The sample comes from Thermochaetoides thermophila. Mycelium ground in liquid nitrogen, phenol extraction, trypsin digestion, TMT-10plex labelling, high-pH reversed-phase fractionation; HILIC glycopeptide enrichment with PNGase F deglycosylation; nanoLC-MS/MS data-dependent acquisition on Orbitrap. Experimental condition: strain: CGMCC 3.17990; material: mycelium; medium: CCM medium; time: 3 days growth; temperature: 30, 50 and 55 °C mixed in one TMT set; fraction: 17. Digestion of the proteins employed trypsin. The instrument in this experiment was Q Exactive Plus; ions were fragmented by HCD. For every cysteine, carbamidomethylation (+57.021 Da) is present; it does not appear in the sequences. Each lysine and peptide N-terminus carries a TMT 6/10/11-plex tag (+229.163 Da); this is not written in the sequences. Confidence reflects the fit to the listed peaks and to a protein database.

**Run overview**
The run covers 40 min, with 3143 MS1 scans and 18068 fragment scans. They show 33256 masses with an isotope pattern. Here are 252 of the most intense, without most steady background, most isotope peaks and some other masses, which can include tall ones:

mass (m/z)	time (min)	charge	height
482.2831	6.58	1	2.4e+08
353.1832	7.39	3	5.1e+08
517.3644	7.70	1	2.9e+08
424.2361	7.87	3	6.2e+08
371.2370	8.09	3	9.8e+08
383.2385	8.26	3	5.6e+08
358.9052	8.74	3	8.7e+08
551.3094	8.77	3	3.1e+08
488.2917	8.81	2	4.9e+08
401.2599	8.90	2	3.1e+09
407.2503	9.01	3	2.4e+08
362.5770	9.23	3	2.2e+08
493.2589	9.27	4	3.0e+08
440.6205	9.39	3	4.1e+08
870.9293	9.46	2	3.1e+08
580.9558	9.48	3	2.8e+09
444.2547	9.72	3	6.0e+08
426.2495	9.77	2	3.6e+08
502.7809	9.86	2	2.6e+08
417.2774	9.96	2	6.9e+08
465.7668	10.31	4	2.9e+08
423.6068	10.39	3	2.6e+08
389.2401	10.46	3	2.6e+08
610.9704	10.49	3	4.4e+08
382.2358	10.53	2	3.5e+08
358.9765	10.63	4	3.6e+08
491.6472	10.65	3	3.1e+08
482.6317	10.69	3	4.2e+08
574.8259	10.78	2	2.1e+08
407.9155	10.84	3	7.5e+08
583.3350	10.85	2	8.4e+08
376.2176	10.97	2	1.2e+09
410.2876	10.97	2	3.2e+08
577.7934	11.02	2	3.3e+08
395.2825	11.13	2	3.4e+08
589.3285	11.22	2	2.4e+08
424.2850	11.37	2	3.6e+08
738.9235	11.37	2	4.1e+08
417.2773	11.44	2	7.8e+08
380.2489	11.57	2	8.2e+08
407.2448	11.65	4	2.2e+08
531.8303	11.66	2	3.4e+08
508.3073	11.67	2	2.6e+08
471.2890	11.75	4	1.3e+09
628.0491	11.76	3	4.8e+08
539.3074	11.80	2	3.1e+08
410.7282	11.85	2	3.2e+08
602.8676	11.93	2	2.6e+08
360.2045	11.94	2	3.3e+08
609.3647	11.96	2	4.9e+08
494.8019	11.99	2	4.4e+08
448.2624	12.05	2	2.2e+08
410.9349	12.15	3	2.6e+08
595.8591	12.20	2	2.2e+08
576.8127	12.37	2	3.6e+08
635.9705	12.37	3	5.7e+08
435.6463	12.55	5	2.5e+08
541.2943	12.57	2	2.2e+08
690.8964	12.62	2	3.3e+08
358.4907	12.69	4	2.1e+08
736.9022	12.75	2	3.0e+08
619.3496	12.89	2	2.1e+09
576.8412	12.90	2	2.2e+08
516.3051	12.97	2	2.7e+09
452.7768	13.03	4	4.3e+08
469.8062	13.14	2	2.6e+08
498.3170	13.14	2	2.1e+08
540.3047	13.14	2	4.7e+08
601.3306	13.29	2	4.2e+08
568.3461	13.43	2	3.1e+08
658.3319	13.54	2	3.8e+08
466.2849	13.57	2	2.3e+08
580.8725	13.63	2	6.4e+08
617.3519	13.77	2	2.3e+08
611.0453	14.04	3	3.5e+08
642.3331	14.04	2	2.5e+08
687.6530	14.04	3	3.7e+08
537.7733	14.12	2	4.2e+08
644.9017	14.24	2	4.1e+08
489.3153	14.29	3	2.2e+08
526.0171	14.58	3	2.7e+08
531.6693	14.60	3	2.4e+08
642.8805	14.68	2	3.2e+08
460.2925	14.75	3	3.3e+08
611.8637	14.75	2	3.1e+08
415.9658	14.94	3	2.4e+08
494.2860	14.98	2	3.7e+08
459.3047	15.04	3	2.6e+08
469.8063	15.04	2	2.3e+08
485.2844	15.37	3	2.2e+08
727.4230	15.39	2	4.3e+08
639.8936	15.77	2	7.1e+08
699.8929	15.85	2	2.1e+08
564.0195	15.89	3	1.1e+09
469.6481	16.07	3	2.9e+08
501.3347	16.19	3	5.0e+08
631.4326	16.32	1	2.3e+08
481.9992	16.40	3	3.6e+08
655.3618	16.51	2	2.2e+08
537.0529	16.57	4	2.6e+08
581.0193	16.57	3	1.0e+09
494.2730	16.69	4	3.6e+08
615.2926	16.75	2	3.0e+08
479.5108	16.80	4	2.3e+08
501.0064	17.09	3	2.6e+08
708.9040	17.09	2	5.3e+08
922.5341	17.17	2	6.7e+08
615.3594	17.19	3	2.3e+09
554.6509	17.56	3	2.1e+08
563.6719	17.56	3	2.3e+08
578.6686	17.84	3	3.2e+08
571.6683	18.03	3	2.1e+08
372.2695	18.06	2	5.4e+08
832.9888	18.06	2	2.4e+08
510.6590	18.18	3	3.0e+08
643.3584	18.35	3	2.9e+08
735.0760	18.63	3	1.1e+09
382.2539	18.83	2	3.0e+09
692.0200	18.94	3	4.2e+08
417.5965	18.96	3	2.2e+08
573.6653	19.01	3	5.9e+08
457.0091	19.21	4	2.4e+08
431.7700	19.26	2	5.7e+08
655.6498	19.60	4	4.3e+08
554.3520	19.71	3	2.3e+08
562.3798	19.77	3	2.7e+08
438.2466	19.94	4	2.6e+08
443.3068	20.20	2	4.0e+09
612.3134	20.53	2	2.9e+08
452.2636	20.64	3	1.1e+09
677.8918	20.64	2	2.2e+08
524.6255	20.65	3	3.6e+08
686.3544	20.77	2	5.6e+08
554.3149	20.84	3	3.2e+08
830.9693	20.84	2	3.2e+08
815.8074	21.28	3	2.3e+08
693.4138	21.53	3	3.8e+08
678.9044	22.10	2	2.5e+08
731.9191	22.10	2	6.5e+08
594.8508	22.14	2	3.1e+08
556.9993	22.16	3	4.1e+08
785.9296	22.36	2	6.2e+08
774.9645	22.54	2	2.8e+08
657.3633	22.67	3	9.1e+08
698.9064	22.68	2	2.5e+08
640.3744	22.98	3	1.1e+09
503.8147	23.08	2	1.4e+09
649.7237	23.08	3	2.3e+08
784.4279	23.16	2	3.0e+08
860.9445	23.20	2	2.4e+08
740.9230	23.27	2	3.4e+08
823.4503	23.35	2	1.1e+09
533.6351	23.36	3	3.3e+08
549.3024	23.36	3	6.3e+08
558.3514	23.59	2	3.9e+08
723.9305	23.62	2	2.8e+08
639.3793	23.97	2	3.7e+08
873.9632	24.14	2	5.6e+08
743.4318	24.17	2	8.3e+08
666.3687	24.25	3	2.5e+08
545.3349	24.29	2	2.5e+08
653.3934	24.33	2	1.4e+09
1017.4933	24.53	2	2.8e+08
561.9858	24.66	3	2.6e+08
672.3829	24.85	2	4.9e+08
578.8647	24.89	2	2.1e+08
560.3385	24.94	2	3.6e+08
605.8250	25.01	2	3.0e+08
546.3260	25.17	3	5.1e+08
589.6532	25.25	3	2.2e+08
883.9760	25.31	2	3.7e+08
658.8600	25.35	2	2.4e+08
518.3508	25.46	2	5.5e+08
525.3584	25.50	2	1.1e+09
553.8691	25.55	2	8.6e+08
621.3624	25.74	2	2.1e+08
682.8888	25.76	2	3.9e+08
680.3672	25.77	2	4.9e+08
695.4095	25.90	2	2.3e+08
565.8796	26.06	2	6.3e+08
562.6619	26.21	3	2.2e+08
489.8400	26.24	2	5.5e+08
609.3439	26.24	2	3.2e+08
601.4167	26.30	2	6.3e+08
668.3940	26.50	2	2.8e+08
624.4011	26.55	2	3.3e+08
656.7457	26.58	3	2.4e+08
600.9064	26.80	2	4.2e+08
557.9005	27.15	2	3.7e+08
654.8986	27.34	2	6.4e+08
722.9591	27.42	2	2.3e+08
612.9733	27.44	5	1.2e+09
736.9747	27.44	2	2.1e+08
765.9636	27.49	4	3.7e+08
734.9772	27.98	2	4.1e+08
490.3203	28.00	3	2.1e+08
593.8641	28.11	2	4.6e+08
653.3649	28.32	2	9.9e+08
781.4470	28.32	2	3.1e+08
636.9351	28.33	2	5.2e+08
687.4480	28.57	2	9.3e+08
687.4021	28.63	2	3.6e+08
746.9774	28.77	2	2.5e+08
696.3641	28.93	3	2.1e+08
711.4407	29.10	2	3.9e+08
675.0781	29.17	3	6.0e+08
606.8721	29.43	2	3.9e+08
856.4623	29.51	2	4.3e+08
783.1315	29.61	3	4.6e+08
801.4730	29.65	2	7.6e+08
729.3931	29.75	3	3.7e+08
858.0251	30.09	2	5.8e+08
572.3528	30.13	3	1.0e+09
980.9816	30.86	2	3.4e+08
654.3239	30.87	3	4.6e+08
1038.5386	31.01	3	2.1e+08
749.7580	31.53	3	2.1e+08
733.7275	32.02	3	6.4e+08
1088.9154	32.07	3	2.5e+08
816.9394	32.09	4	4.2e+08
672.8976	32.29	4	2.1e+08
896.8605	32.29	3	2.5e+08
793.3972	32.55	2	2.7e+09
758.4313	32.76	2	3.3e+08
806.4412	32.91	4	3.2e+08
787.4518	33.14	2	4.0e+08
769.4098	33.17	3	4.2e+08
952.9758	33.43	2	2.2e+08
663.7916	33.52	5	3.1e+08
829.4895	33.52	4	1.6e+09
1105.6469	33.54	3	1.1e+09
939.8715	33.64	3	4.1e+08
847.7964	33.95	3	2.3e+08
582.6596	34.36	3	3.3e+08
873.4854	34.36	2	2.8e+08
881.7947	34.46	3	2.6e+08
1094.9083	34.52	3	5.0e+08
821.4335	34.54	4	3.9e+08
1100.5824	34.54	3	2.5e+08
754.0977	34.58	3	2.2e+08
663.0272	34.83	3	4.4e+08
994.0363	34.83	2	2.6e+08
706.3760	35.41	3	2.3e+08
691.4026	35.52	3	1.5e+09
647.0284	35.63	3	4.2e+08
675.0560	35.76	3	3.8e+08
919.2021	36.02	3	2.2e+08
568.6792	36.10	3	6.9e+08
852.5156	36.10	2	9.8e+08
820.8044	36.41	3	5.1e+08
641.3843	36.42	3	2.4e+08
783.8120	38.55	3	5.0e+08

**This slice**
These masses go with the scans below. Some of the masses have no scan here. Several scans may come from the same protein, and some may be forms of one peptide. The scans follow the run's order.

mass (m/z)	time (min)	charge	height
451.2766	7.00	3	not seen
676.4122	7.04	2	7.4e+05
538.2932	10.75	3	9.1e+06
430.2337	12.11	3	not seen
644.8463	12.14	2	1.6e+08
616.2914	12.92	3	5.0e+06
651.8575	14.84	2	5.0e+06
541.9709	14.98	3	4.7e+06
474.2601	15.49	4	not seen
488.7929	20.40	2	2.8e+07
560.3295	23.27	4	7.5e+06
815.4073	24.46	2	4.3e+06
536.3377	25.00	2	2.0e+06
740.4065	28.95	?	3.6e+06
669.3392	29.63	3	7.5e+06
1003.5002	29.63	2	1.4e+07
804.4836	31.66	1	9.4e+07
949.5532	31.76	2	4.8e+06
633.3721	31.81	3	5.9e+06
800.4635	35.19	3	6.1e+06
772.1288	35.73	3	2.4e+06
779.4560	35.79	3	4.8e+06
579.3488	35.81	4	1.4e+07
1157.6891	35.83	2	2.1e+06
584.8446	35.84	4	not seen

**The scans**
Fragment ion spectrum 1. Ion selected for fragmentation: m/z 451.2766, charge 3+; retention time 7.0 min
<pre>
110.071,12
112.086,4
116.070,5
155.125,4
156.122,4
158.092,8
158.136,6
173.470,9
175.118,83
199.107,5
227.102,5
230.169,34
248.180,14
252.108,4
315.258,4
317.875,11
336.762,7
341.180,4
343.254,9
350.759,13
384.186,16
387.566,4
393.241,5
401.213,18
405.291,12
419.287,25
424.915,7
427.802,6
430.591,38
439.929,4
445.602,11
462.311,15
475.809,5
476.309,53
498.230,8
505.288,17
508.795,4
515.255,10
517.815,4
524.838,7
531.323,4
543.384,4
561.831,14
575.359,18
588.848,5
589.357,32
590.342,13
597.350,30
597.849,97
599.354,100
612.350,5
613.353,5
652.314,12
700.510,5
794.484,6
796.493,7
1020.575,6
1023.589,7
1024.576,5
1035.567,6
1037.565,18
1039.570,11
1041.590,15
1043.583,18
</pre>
What each peak is:
ion	m/z
y1	175.118
y3	401.213
y4	515.255
y5	652.314
y6++	505.288
b1	343.254
b2	700.510
b2++	350.759
b3++	419.287
b4++	476.309
b5++	524.838
b6++	589.357
y1-NH3	158.092
y3-NH3	384.186
y4-NH3	498.230
a1	315.258
precursor-NH3+++	445.602
H immonium	110.071
R-NH3 immonium	112.086
intact tag	230.169
Shortlist:
1) LKHNPER (very high)
Source protein: 5-methyltetrahydropteroyltriglutamate-homocysteine S-methyltransferase-like protein (CTHT_0007760, G0RYS8, Chaetomium thermophilum)

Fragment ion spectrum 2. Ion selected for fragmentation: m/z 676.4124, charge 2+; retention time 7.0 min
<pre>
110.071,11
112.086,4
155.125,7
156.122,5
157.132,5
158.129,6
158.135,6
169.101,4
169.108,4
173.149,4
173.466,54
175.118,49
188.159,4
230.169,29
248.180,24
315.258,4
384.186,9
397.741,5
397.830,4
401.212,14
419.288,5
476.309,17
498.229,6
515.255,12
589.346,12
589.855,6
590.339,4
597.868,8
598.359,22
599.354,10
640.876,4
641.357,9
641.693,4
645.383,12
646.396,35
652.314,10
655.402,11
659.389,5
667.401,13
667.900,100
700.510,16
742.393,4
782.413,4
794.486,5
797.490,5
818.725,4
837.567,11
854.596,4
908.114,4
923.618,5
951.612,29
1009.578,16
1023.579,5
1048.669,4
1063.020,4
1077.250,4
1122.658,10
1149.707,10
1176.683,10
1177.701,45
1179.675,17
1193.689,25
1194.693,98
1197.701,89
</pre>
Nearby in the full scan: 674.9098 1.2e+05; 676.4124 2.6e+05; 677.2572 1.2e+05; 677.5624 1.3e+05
The same neutral mass as scan 1, in a different charge state and at about the same time. The peaks in common include scan 1's b2, b4++, y1, y3, y4 and y5.
What each peak is:
ion	m/z
y1	175.118
y3	401.212
y4	515.255
y5	652.314
y6	1009.578
b2	700.510
b3	837.567
b4	951.612
b4++	476.309
b5	1048.669
b6	1177.701
y3-NH3	384.186
y4-NH3	498.229
a1	315.258
a4	923.618
a6	1149.707
precursor-H2O++	667.401
precursor-NH3++	667.900
H immonium	110.071
R-NH3 immonium	112.086
intact tag	230.169
Shortlist:
1) LKHNPER (very high)
Source protein: 5-methyltetrahydropteroyltriglutamate-homocysteine S-methyltransferase-like protein (CTHT_0007760, G0RYS8, Chaetomium thermophilum)

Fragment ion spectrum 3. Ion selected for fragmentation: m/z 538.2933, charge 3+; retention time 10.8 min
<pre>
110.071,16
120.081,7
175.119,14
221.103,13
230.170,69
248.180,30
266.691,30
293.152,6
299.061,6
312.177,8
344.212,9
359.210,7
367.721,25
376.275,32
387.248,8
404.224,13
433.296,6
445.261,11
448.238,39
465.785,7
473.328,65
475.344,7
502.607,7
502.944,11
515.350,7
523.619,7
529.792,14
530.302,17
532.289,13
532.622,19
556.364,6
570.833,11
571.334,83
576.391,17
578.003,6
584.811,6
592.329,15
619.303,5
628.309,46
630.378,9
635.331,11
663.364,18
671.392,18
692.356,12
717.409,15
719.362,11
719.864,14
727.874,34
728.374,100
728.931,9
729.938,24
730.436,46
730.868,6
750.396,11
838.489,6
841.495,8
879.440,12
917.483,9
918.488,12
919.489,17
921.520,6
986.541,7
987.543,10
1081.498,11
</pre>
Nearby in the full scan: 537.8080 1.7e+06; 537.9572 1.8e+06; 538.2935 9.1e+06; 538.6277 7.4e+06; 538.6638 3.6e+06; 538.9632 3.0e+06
What each peak is:
ion	m/z
y1	376.275
y2++	266.691
y4++	367.721
y8++	584.811
y9++	635.331
b1	344.212
b2	445.261
b3	592.329
b4	663.364
b5	750.396
b6	879.440
b8	1081.498
b9++	619.303
y2-NH3	515.350
y3-NH3	630.378
y4-NH3	717.409
y4-NH3++	359.210
precursor-H2O+++	532.289
precursor-NH3+++	532.622
F immonium	120.081
intact tag	230.170
Shortlist:
1) NTFASESDRK (very high)
Source protein: Clr5 domain-containing protein (CTHT_0000340, G0RXT7, Chaetomium thermophilum)

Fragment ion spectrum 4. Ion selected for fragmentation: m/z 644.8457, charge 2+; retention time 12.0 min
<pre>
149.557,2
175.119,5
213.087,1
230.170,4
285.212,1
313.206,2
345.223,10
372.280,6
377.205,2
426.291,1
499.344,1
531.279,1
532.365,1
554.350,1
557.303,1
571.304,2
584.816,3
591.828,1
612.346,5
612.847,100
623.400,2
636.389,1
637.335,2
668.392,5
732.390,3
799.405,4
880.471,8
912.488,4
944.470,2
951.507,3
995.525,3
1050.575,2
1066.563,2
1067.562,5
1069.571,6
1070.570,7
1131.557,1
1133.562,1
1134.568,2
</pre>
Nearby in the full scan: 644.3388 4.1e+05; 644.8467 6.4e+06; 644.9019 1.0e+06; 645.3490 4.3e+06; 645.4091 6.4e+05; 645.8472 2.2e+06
What each peak is:
ion	m/z
y1	175.119
y3	345.223
y5	557.303
y8	799.405
y9	912.488
b1	377.205
b5	732.390
b7	944.470
b2-CH4SO	426.291
b4-CH4SO	554.350
b5-CH4SO	668.392
b7-CH4SO	880.471
b8-CH4SO	951.507
b9-CH4SO	1050.575
precursor-CH4SO++	612.847
intact tag	230.170
Shortlist:
1) M[Oxidation]IGANPDAVR (high)
Source protein: ATP synthase f chain-like protein (CTHT_0039330, G0S3Y6, Chaetomium thermophilum)

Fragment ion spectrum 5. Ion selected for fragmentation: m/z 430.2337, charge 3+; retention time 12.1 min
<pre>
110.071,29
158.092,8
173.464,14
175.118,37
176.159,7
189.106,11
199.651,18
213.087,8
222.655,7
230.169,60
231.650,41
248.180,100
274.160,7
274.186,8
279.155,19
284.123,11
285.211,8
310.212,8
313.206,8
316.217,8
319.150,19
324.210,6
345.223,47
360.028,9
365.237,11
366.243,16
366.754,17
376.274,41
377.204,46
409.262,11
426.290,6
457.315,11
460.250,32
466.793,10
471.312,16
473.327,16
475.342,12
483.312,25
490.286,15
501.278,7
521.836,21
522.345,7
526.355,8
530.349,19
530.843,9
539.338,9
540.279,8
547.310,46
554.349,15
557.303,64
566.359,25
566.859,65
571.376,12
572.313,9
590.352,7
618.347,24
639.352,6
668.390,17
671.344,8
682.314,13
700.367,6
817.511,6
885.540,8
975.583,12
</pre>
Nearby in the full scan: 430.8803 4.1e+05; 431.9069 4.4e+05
Same neutral mass as scan 4, in a different charge state and at about the same time. Shared peaks include that scan's b1, y1, y3 and y5.
What each peak is:
ion	m/z
y1	175.118
y2	274.186
y3	345.223
y4	460.250
y5	557.303
y5++	279.155
y6	671.344
b1	377.204
b2	490.286
b3	547.310
b4	618.347
y1-NH3	158.092
y5-NH3	540.279
b2-CH4SO	426.290
b3-CH4SO	483.312
b4-CH4SO	554.349
b5-CH4SO	668.390
a4	590.352
PDA internal	284.123
intact tag	230.169
Shortlist:
1) M[Oxidation]IGANPDAVR (very high)
Source protein: ATP synthase f chain-like protein (CTHT_0039330, G0S3Y6, Chaetomium thermophilum)

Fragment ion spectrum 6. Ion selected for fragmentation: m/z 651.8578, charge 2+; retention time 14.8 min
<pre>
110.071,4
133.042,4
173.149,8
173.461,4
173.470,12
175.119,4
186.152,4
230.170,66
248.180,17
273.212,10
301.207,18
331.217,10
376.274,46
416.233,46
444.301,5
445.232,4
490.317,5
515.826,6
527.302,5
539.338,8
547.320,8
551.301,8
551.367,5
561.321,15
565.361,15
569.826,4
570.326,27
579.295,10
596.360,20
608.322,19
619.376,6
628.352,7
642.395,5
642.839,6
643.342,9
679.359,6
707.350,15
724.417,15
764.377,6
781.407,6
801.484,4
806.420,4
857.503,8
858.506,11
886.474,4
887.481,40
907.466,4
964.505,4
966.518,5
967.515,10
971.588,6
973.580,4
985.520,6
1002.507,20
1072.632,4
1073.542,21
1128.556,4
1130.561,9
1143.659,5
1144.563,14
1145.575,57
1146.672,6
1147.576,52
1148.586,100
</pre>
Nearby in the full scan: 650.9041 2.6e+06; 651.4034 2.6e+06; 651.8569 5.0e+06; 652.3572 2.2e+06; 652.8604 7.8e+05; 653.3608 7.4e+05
What each peak is:
ion	m/z
y2	539.338
y3	596.360
y4	724.417
y5	887.481
y6	1002.507
b1	301.207
b2	416.233
b3	579.295
b4	707.350
b5	764.377
b6++	561.321
a1	273.212
a3	551.301
a4	679.359
precursor-NH3++	643.342
intact tag	230.170
Shortlist:
1) ADYQGKY (very high)
Source protein: Diphthine methyl ester synthase (CTHT_0035270, G0S6Q9, Chaetomium thermophilum)

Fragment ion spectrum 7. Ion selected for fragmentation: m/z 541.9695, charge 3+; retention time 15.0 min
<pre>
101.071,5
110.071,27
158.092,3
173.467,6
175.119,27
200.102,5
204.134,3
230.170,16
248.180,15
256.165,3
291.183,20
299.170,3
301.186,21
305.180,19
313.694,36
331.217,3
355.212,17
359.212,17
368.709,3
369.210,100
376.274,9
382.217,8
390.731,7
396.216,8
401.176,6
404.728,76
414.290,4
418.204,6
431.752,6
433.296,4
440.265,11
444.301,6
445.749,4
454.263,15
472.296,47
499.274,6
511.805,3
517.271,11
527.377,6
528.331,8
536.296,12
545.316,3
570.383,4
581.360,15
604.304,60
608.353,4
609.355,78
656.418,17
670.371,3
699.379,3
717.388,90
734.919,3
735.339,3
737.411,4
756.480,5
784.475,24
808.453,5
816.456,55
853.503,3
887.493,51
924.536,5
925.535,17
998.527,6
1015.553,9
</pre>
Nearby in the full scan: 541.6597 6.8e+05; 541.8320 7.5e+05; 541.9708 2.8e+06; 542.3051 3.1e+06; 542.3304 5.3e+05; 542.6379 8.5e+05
What each peak is:
ion	m/z
y1	175.119
y3	418.204
y4	517.271
y5	604.304
y6	717.388
y7	816.456
y8	887.493
y9	1015.553
b1	359.212
b2	472.296
b3	609.355
b3++	305.180
b4	737.411
b4++	369.210
b5	808.453
b5++	404.728
b6++	454.263
y1-NH3	158.092
y3-NH3	401.176
y6-H2O	699.379
y9-NH3	998.527
y9-H2O++	499.274
b5-NH3++	396.216
b6-NH3++	445.749
b8-H2O++	545.316
a1	331.217
a2	444.301
a3	581.360
precursor-NH3+++	536.296
QA internal	200.102
QAV internal	299.170
Q immonium	101.071
H immonium	110.071
intact tag	230.170
Shortlist:
1) ELHQAVLSVQDR (very high)
Source protein: EKC/KEOPS complex subunit GON7 (CTHT_0004960, G0RY06, Chaetomium thermophilum)

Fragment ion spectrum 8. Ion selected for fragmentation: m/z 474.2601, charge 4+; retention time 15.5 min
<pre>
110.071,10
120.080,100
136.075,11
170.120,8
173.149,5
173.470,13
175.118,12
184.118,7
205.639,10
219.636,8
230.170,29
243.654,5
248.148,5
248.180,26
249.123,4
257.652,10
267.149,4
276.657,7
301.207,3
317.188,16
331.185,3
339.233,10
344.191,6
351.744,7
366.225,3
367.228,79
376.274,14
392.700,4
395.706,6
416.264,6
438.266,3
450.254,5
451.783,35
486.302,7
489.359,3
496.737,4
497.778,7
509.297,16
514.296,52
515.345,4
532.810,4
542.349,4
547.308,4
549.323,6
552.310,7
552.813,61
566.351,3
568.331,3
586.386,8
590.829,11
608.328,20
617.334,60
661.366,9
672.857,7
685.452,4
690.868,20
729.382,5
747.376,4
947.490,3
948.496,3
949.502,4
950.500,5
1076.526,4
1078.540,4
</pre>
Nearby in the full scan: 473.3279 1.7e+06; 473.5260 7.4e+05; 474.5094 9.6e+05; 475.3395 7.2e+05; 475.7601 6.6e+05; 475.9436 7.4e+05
What each peak is:
ion	m/z
y1	175.118
y4++	351.744
y5++	416.264
y6++	451.783
y7++	509.297
y8++	552.813
y9++	617.334
y10++	690.868
b1	367.228
b1++	184.118
b2	514.296
b2++	257.652
b3	661.366
b3++	331.185
b4++	395.706
b6++	496.737
y2-NH3	515.345
y3-NH3	586.386
y4-NH3	685.452
y9-H2O++	608.328
a1	339.233
a2	486.302
H immonium	110.071
F immonium	120.080
intact tag	230.170
Shortlist:
1) HFFESDAEVAKR (very high)
Source protein: Putative transcriptional repressor protein (CTHT_0005420, G0RY49, Chaetomium thermophilum)

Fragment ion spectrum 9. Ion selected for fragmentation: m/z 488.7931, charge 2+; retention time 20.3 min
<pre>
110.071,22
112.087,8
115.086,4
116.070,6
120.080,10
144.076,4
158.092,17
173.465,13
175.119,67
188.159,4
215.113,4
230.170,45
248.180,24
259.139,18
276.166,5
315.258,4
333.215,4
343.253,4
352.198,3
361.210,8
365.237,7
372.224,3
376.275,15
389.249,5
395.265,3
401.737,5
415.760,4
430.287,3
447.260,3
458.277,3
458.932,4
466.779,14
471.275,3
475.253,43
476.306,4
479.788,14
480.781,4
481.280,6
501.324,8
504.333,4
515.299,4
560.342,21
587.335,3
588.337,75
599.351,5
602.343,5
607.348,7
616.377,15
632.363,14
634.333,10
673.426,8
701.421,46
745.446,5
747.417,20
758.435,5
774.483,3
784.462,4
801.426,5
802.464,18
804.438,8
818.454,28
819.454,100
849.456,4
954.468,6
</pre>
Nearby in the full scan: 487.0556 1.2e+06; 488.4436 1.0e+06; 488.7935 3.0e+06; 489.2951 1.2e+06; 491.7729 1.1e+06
What each peak is:
ion	m/z
y1	175.119
y6	634.333
b1	343.253
b3	501.324
b4	632.363
b5	745.446
b6	802.464
y1-NH3	158.092
y2-NH3	215.113
b6-H2O	784.462
a1	315.258
precursor-H2O++	479.788
R-NH3 immonium	112.087
intact tag	230.170
Shortlist:
1) IGTMLGR (low)
Source protein: Putative suppressor of profilin protein (CTHT_0036620, G0S7K3, Chaetomium thermophilum), if the peptide is right

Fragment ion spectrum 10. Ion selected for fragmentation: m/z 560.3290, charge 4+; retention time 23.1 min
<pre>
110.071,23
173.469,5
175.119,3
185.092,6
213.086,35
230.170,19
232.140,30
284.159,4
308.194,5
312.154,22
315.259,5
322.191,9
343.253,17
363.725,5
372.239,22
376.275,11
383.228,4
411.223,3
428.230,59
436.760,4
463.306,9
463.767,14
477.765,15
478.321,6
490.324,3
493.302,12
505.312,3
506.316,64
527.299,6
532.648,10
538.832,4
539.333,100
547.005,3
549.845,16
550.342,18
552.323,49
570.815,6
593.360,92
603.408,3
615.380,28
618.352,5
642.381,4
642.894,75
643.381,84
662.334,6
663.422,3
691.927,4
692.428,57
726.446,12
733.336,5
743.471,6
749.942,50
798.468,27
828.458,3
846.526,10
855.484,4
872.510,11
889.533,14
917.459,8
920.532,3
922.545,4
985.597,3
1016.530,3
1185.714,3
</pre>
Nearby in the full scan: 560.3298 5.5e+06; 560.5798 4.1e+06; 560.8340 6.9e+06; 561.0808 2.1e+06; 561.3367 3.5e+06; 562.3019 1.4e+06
What each peak is:
ion	m/z
y1	376.275
y4	743.471
y4++	372.239
y5	872.510
y5++	436.760
y6	985.597
y6++	493.302
y7++	549.845
y8	1185.714
y8++	593.360
y9++	642.894
y10++	692.428
y11++	749.942
y12++	798.468
y12+++	532.648
b1	343.253
b2	506.316
b3	643.381
b3++	322.191
b5++	428.230
b6++	477.765
b7++	527.299
b8++	570.815
y4-NH3	726.446
y4-NH3++	363.725
y5-NH3	855.484
b9-H2O++	618.352
a1	315.259
a2	478.321
a3	615.380
PD-CO internal	185.092
PD internal	213.086
PDV internal	312.154
PDVV internal	411.223
H immonium	110.071
intact tag	230.170
y7++ isotope	550.342
Shortlist:
1) LYHPDVVSLIEPNRK (very high)
Source protein: 5-methyltetrahydropteroyltriglutamate-homocysteine S-methyltransferase-like protein (CTHT_0007760, G0RYS8, Chaetomium thermophilum)

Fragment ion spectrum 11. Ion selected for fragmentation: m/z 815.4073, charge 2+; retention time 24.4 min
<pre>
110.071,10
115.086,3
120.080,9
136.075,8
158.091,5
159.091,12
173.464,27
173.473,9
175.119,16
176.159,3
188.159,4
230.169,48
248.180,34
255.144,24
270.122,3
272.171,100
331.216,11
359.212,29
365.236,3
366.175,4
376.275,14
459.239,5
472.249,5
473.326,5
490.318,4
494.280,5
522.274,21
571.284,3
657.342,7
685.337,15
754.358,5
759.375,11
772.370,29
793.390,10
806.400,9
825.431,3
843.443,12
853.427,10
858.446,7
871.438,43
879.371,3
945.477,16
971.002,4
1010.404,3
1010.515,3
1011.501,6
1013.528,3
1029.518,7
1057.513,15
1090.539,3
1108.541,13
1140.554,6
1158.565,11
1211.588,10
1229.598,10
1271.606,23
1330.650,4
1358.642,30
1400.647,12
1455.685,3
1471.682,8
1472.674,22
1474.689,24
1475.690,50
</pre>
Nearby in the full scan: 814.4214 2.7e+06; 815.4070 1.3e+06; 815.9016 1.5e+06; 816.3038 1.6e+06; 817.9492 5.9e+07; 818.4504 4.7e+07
What each peak is:
ion	m/z
y1	175.119
y2	272.171
y4	472.249
y6	759.375
y7	858.446
y8	945.477
y9	1108.541
y10	1271.606
b1	359.212
b2	522.274
b3	685.337
b4	772.370
b5	871.438
b6	1057.513
b7	1158.565
b8	1229.598
b9	1358.642
b10	1455.685
y1-NH3	158.091
y2-NH3	255.144
b4-H2O	754.358
b5-H2O	853.427
b7-H2O	1140.554
b8-H2O	1211.588
a1	331.216
a2	494.280
a3	657.342
a5	843.443
a6	1029.518
a9	1330.650
precursor-H2O++	806.400
Y immonium	136.075
W immonium	159.091
intact tag	230.169
Shortlist:
1) EYYSVWTAEPR (very high)
Source protein: Trehalase (CTHT_0062430, G0SE50, Chaetomium thermophilum)

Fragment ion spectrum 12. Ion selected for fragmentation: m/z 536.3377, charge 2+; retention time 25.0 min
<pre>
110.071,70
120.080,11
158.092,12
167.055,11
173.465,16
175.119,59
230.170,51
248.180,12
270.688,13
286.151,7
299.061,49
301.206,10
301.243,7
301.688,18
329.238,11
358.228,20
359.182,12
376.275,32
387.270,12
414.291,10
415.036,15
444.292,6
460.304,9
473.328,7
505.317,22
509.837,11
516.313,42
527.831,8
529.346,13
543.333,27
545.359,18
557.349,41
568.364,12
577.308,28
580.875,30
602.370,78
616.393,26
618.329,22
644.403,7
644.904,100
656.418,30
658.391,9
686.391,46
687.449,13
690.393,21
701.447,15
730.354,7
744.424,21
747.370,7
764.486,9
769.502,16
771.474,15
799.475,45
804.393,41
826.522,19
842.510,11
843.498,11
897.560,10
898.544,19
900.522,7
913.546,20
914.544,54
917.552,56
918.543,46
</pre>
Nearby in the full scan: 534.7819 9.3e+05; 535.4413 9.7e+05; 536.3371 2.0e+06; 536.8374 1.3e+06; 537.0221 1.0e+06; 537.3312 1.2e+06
What each peak is:
ion	m/z
y1	175.119
y5	529.346
y6	658.391
y7	771.474
b1	301.206
b2	414.291
b3	543.333
b4	656.418
b5	769.502
b6	826.522
b7	897.560
y1-NH3	158.092
y3-NH3	286.151
precursor-NH3++	527.831
intact tag	230.170
Shortlist:
1) ALELLGAR (very high)
Source protein: Uncharacterized protein (CTHT_0055590, G0SC19, Chaetomium thermophilum)
Probable second peptide in the scan: VLDELVR, 2+, precursor 536.83. Ions: y3 387.270, y4 516.313, b3 557.349, b4 686.391, y6 744.424, b5 799.475, b6 898.544

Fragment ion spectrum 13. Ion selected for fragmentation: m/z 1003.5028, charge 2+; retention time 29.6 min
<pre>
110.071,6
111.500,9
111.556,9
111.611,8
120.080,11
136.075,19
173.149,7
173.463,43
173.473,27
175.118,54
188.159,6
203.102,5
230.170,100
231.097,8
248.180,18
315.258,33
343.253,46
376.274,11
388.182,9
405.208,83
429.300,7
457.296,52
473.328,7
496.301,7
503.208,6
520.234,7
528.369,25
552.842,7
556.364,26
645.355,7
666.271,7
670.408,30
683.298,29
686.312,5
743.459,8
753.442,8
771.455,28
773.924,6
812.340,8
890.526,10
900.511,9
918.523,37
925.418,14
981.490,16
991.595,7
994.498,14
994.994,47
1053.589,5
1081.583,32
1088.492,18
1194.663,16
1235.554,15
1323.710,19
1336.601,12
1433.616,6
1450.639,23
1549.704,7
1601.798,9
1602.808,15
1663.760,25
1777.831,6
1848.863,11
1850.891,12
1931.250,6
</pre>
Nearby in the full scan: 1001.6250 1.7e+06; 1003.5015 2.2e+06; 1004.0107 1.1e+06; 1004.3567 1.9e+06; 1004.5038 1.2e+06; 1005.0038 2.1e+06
What each peak is:
ion	m/z
y1	175.118
y3	405.208
y4	520.234
y5	683.298
y6	812.340
y7	925.418
y8	1088.492
y9	1235.554
y10	1336.601
y11	1450.639
y12	1549.704
y13	1663.760
b1	343.253
b2	457.296
b3	556.364
b4	670.408
b5	771.455
b6	918.523
b7	1081.583
b8	1194.663
b9	1323.710
b11	1601.798
y3-NH3	388.182
y4-NH3	503.208
y5-NH3	666.271
y11-NH3	1433.616
b5-H2O	753.442
b6-H2O	900.511
a1	315.258
a2	429.300
a3	528.369
a5	743.459
a6	890.526
a7	1053.589
precursor-H2O++	994.498
precursor-NH3++	994.994
TE-CO internal	203.102
TE internal	231.097
F immonium	120.080
Y immonium	136.075
intact tag	230.170
b11 isotope	1602.808
Shortlist:
1) LNVNTFYLEYDTER (very high)
Source protein: 5-methyltetrahydropteroyltriglutamate-homocysteine S-methyltransferase-like protein (CTHT_0007760, G0RYS8, Chaetomium thermophilum)

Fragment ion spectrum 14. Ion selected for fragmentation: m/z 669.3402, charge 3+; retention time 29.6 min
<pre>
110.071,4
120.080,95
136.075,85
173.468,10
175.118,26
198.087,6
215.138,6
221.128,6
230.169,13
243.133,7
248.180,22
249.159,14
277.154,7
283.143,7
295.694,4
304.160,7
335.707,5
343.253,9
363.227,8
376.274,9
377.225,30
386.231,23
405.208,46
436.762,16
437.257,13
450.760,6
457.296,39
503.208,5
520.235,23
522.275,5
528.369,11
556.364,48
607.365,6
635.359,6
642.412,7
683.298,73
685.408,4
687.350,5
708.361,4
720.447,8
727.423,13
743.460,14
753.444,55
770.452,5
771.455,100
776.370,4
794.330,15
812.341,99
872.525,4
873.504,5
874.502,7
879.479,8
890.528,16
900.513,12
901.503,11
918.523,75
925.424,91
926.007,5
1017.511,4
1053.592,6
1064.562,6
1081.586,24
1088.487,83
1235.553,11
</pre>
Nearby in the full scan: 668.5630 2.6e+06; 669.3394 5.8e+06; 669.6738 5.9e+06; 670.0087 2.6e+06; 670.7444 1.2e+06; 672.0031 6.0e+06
Same neutral mass as scan 13, at another charge and at about the same time. Shared peaks include scan 13's y1, y3, y4, y5, y6, y7, y8 and y9.
What each peak is:
ion	m/z
y1	175.118
y2	304.160
y3	405.208
y4	520.235
y5	683.298
y6	812.341
y7	925.424
y8	1088.487
y9	1235.553
b1	343.253
b2	457.296
b3	556.364
b5	771.455
b6	918.523
b7	1081.586
y4-NH3	503.208
y6-H2O	794.330
b5-H2O	753.444
b6-H2O	900.513
b6-NH3	901.503
b7-NH3	1064.562
a3	528.369
a5	743.460
a6	890.528
a7	1053.592
LE-CO internal	215.138
LE internal	243.133
YL-CO internal	249.159
YL internal	277.154
F immonium	120.080
Y immonium	136.075
intact tag	230.169
Shortlist:
1) LNVNTFYLEYDTER (very high)
Source protein: 5-methyltetrahydropteroyltriglutamate-homocysteine S-methyltransferase-like protein (CTHT_0007760, G0RYS8, Chaetomium thermophilum)

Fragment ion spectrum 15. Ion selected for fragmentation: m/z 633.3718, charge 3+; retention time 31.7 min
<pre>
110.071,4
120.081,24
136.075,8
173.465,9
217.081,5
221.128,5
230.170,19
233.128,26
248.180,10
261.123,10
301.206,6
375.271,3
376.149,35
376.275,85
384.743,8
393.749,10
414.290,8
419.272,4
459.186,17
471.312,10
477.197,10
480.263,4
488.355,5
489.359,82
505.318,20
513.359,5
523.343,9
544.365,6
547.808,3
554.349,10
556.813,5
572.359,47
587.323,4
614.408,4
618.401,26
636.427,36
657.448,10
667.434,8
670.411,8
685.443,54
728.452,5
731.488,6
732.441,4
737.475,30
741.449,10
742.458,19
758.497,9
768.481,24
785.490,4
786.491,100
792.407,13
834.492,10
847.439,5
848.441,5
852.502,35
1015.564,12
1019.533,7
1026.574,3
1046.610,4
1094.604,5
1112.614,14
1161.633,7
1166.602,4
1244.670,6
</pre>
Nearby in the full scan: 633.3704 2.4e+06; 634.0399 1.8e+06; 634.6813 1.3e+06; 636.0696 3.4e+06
What each peak is:
ion	m/z
y1	376.275
y2	489.359
y3	636.427
y4	737.475
y5	852.502
y6	1015.564
y7	1112.614
y7++	556.813
b1	301.206
b2	414.290
b3	471.312
b4	572.359
b5	685.443
b6	786.491
b8	1046.610
b9	1161.633
y5-H2O	834.492
y7-H2O	1094.604
y7-H2O++	547.808
b4-H2O	554.349
b5-H2O	667.434
b6-H2O	768.481
b10-H2O	1244.670
a4	544.365
a5	657.448
a6	758.497
DT internal	217.081
PY-CO internal	233.128
PY internal	261.123
PYD internal	376.149
TPYD internal	477.197
F immonium	120.081
Y immonium	136.075
intact tag	230.170
Shortlist:
1) ALGTLTPYDTFIK (very high)
Source protein: Trehalase (CTHT_0062430, G0SE50, Chaetomium thermophilum)

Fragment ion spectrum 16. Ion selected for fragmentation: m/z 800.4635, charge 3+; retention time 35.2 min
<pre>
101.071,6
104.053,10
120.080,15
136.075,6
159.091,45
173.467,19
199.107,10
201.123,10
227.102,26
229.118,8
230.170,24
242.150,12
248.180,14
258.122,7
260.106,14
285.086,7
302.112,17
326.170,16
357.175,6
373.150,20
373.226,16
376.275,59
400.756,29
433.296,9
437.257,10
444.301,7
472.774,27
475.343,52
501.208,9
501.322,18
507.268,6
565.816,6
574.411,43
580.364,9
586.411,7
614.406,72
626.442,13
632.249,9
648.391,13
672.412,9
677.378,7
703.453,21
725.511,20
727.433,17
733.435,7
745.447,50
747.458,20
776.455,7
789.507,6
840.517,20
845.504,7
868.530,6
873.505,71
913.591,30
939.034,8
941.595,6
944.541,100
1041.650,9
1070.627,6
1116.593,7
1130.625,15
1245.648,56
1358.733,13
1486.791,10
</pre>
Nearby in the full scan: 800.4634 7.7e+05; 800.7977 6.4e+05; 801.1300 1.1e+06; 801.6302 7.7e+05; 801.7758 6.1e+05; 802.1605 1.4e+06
What each peak is:
ion	m/z
y1	376.275
y2	475.343
y3	574.411
y4	703.453
y5++	400.756
y6	913.591
y7	1041.650
b2	444.301
b3	501.322
b4	614.406
b5	745.447
b6	873.505
b7	944.541
b8	1130.625
b9	1245.648
b10	1358.733
b11	1486.791
b5-H2O	727.433
a4	586.411
a6	845.504
PE-CO internal	199.107
DL-CO internal	201.123
PE internal	227.102
DL internal	229.118
LQ internal	242.150
AW internal	258.122
MQ internal	260.106
WD internal	302.112
PEV internal	326.170
DLQ internal	357.175
AWD internal	373.150
QAWD internal	501.208
Q immonium	101.071
M immonium	104.053
W immonium	159.091
intact tag	230.170
Shortlist:
1) TLGIMQAWDLQLPEVVK (very high)
Source protein: Clr5 domain-containing protein (CTHT_0000340, G0RXT7, Chaetomium thermophilum)

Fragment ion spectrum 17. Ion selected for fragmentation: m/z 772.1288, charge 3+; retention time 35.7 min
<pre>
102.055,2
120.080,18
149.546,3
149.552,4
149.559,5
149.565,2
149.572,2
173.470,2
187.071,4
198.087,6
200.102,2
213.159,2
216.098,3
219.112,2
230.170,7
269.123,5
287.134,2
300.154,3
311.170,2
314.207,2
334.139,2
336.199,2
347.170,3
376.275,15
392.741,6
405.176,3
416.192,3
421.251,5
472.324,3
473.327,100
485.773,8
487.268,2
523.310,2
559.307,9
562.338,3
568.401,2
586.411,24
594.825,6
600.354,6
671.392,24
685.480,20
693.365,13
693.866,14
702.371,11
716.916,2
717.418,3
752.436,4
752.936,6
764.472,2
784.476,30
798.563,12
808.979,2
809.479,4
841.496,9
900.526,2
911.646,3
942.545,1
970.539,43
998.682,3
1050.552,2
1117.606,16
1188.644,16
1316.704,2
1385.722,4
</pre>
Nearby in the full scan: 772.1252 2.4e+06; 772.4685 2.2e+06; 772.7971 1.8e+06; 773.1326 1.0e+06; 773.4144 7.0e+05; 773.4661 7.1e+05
What each peak is:
ion	m/z
y1	376.275
y2	473.327
y3	586.411
y4	685.480
y5	798.563
y6	911.646
y7	998.682
b2	487.268
b3	600.354
b4	671.392
b5	784.476
b6	841.496
b7	970.539
b8	1117.606
b9	1188.644
b10	1316.704
y3-H2O	568.401
b11-H2O	1385.722
a7	942.545
GE internal	187.071
QS-H2O internal	198.087
AQ internal	200.102
LV internal	213.159
QS internal	216.098
FA internal	219.112
AQS-H2O internal	269.123
AQS internal	287.134
IGE internal	300.154
SLL internal	314.207
GEF internal	334.139
FAQ internal	347.170
GEFA internal	405.176
E immonium	102.055
F immonium	120.080
intact tag	230.170
Shortlist:
1) EQLAIGEFAQSLLVIPK (very high)
Source protein: T-complex protein 1 subunit alpha (CTHT_0036130, G0S7A2, Chaetomium thermophilum)

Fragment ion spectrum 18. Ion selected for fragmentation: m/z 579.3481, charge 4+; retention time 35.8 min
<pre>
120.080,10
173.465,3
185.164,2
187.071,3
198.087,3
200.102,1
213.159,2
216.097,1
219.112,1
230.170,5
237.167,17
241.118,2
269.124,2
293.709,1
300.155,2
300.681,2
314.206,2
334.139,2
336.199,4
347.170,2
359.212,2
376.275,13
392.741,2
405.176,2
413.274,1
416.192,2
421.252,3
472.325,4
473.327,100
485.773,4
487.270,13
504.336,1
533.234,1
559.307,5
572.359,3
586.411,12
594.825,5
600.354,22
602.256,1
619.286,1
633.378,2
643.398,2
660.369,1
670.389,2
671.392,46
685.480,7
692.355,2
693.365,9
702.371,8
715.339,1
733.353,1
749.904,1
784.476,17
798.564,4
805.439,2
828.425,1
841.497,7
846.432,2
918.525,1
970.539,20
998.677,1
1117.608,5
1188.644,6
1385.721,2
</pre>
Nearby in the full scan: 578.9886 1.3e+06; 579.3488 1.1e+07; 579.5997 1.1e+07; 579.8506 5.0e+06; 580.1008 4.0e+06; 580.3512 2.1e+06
Same neutral mass as scan 17, in a different charge state and at about the same time. Recurring here: scan 17's b8, b9, y1, y2, y3, y4, y5 and y7.
What each peak is:
ion	m/z
y1	376.275
y2	473.327
y2++	237.167
y3	586.411
y3++	293.709
y4	685.480
y5	798.564
y7	998.677
b1	359.212
b2	487.270
b3	600.354
b4	671.392
b5	784.476
b6	841.497
b7	970.539
b8	1117.608
b9	1188.644
b11-H2O	1385.721
a3	572.359
a4	643.398
LV-CO internal	185.164
GE internal	187.071
QS-H2O internal	198.087
AQ internal	200.102
LV internal	213.159
QS internal	216.097
FA internal	219.112
IGE internal	300.155
SLL internal	314.206
GEF internal	334.139
FAQ internal	347.170
GEFA internal	405.176
SLLV internal	413.274
F immonium	120.080
intact tag	230.170
Shortlist:
1) EQLAIGEFAQSLLVIPK (very high)
Source protein: T-complex protein 1 subunit alpha (CTHT_0036130, G0S7A2, Chaetomium thermophilum)

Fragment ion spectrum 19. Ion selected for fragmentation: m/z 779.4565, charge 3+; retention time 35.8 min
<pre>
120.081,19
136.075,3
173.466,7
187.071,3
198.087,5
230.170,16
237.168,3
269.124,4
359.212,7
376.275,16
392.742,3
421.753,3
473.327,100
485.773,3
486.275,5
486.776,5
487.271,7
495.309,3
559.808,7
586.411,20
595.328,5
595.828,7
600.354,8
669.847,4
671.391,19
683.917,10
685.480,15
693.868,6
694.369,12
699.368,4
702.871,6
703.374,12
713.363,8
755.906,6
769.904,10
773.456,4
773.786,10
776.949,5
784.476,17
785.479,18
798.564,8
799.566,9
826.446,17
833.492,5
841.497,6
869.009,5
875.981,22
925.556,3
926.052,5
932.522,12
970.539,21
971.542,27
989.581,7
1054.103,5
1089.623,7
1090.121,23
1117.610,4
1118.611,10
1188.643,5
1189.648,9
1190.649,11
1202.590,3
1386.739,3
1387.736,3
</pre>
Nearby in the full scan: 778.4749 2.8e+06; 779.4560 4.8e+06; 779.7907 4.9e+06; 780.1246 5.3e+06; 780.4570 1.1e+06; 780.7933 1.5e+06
What each peak is: no assignments
Shortlist: not identified

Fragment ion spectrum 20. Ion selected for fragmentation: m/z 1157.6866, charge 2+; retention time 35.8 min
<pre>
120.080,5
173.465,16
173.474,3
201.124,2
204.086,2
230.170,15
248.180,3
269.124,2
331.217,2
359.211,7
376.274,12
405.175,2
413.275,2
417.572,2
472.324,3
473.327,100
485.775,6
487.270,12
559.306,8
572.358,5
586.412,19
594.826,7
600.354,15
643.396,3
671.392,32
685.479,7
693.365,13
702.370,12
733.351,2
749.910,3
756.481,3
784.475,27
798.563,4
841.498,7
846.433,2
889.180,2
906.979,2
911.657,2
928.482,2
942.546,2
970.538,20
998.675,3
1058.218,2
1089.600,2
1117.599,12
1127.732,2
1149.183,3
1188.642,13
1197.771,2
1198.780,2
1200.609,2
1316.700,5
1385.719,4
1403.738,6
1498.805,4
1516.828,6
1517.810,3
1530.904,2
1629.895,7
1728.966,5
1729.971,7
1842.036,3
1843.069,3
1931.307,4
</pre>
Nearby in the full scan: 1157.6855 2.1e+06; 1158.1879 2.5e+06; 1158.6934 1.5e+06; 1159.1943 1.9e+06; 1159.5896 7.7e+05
Same neutral mass as scan 18, in a different charge state and at about the same time. Shared peaks include that scan's b8, b9, y1, y2, y3, y4, y5 and y7.
What each peak is:
ion	m/z
y1	376.274
y2	473.327
y3	586.412
y4	685.479
y5	798.563
y7	998.675
y9	1197.771
y12	1530.904
b1	359.211
b2	487.270
b3	600.354
b4	671.392
b5	784.475
b6	841.498
b7	970.538
b8	1117.599
b9	1188.642
b10	1316.700
b11	1403.738
b12	1516.828
b13	1629.895
b14	1728.966
b15	1842.036
b11-H2O	1385.719
b12-H2O	1498.805
a1	331.217
a3	572.358
a4	643.396
a5	756.481
a7	942.546
precursor-NH3++	1149.183
SL internal	201.124
GEFA internal	405.175
SLLV internal	413.275
F immonium	120.080
intact tag	230.170
y9 isotope	1198.780
b14 isotope	1729.971
Shortlist:
1) EQLAIGEFAQSLLVIPK (very high)
Source protein: T-complex protein 1 subunit alpha (CTHT_0036130, G0S7A2, Chaetomium thermophilum)

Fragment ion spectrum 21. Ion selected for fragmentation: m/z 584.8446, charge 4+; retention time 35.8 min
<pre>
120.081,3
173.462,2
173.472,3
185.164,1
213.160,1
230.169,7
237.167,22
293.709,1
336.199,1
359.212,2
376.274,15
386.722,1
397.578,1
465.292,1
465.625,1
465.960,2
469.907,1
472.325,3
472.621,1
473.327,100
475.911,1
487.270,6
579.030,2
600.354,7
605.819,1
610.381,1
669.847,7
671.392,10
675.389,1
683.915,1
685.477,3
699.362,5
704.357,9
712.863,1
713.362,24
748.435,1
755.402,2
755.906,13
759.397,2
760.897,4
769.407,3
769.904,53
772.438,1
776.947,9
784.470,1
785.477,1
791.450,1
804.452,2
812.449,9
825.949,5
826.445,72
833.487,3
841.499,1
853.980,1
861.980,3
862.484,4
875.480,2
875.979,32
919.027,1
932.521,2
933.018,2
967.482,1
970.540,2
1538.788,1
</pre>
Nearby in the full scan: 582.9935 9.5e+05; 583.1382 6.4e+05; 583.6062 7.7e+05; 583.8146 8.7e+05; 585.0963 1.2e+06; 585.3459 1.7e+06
What each peak is: no assignments
Shortlist: not identified

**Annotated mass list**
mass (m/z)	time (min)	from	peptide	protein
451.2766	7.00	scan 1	LKHNPER	5-methyltetrahydropteroyltriglutamate-homocysteine S-methyltransferase-like protein (G0RYS8)
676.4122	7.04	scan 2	LKHNPER	5-methyltetrahydropteroyltriglutamate-homocysteine S-methyltransferase-like protein (G0RYS8)
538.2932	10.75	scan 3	NTFASESDRK	Clr5 domain-containing protein (G0RXT7)
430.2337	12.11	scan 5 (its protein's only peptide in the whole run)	M[Oxidation]IGANPDAVR	ATP synthase f chain-like protein (G0S3Y6) (rests on one peptide)
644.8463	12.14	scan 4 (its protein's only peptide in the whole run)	M[Oxidation]IGANPDAVR	ATP synthase f chain-like protein (G0S3Y6) (rests on one peptide)
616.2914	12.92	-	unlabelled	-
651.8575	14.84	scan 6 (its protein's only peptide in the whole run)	ADYQGKY	Diphthine methyl ester synthase (G0S6Q9) (rests on one peptide)
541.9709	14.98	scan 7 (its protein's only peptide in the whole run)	ELHQAVLSVQDR	EKC/KEOPS complex subunit GON7 (G0RY06) (rests on one peptide)
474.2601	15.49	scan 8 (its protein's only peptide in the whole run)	HFFESDAEVAKR	Putative transcriptional repressor protein (G0RY49) (rests on one peptide)
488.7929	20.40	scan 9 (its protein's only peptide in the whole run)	IGTMLGR (only a guess)	Putative suppressor of profilin protein (G0S7K3), if the peptide is right (rests on one peptide)
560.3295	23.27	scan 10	LYHPDVVSLIEPNRK	5-methyltetrahydropteroyltriglutamate-homocysteine S-methyltransferase-like protein (G0RYS8)
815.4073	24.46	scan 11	EYYSVWTAEPR	Trehalase (G0SE50)
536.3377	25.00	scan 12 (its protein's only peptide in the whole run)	ALELLGAR	Uncharacterized protein (G0SC19) (rests on one peptide)
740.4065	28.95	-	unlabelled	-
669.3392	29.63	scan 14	LNVNTFYLEYDTER	5-methyltetrahydropteroyltriglutamate-homocysteine S-methyltransferase-like protein (G0RYS8)
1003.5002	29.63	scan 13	LNVNTFYLEYDTER	5-methyltetrahydropteroyltriglutamate-homocysteine S-methyltransferase-like protein (G0RYS8)
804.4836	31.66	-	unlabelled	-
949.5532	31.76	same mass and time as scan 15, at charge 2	ALGTLTPYDTFIK	Trehalase (G0SE50)
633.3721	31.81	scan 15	ALGTLTPYDTFIK	Trehalase (G0SE50)
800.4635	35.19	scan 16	TLGIMQAWDLQLPEVVK	Clr5 domain-containing protein (G0RXT7)
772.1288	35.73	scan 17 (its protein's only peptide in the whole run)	EQLAIGEFAQSLLVIPK	T-complex protein 1 subunit alpha (G0S7A2) (rests on one peptide)
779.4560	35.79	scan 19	unlabelled	-
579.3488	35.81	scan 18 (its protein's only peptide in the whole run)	EQLAIGEFAQSLLVIPK	T-complex protein 1 subunit alpha (G0S7A2) (rests on one peptide)
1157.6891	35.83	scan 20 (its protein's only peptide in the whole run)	EQLAIGEFAQSLLVIPK	T-complex protein 1 subunit alpha (G0S7A2) (rests on one peptide)
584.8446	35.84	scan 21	unlabelled	-

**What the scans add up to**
- Scans 1, 2, 10, 13 and 14: 3 peptides of 5-methyltetrahydropteroyltriglutamate-homocysteine S-methyltransferase-like protein (CTHT_0007760, G0RYS8, Chaetomium thermophilum). These scans cover residues 94-108, 121-127 and 287-300 of its 401 residues.
- Scans 3 and 16: 2 peptides of Clr5 domain-containing protein (CTHT_0000340, G0RXT7, Chaetomium thermophilum). These scans cover residues 118-127 and 245-261 of its 945 residues.
- Scans 11 and 15: 2 peptides of Trehalase (CTHT_0062430, G0SE50, Chaetomium thermophilum). These scans cover residues 389-399 and 730-742 of its 756 residues.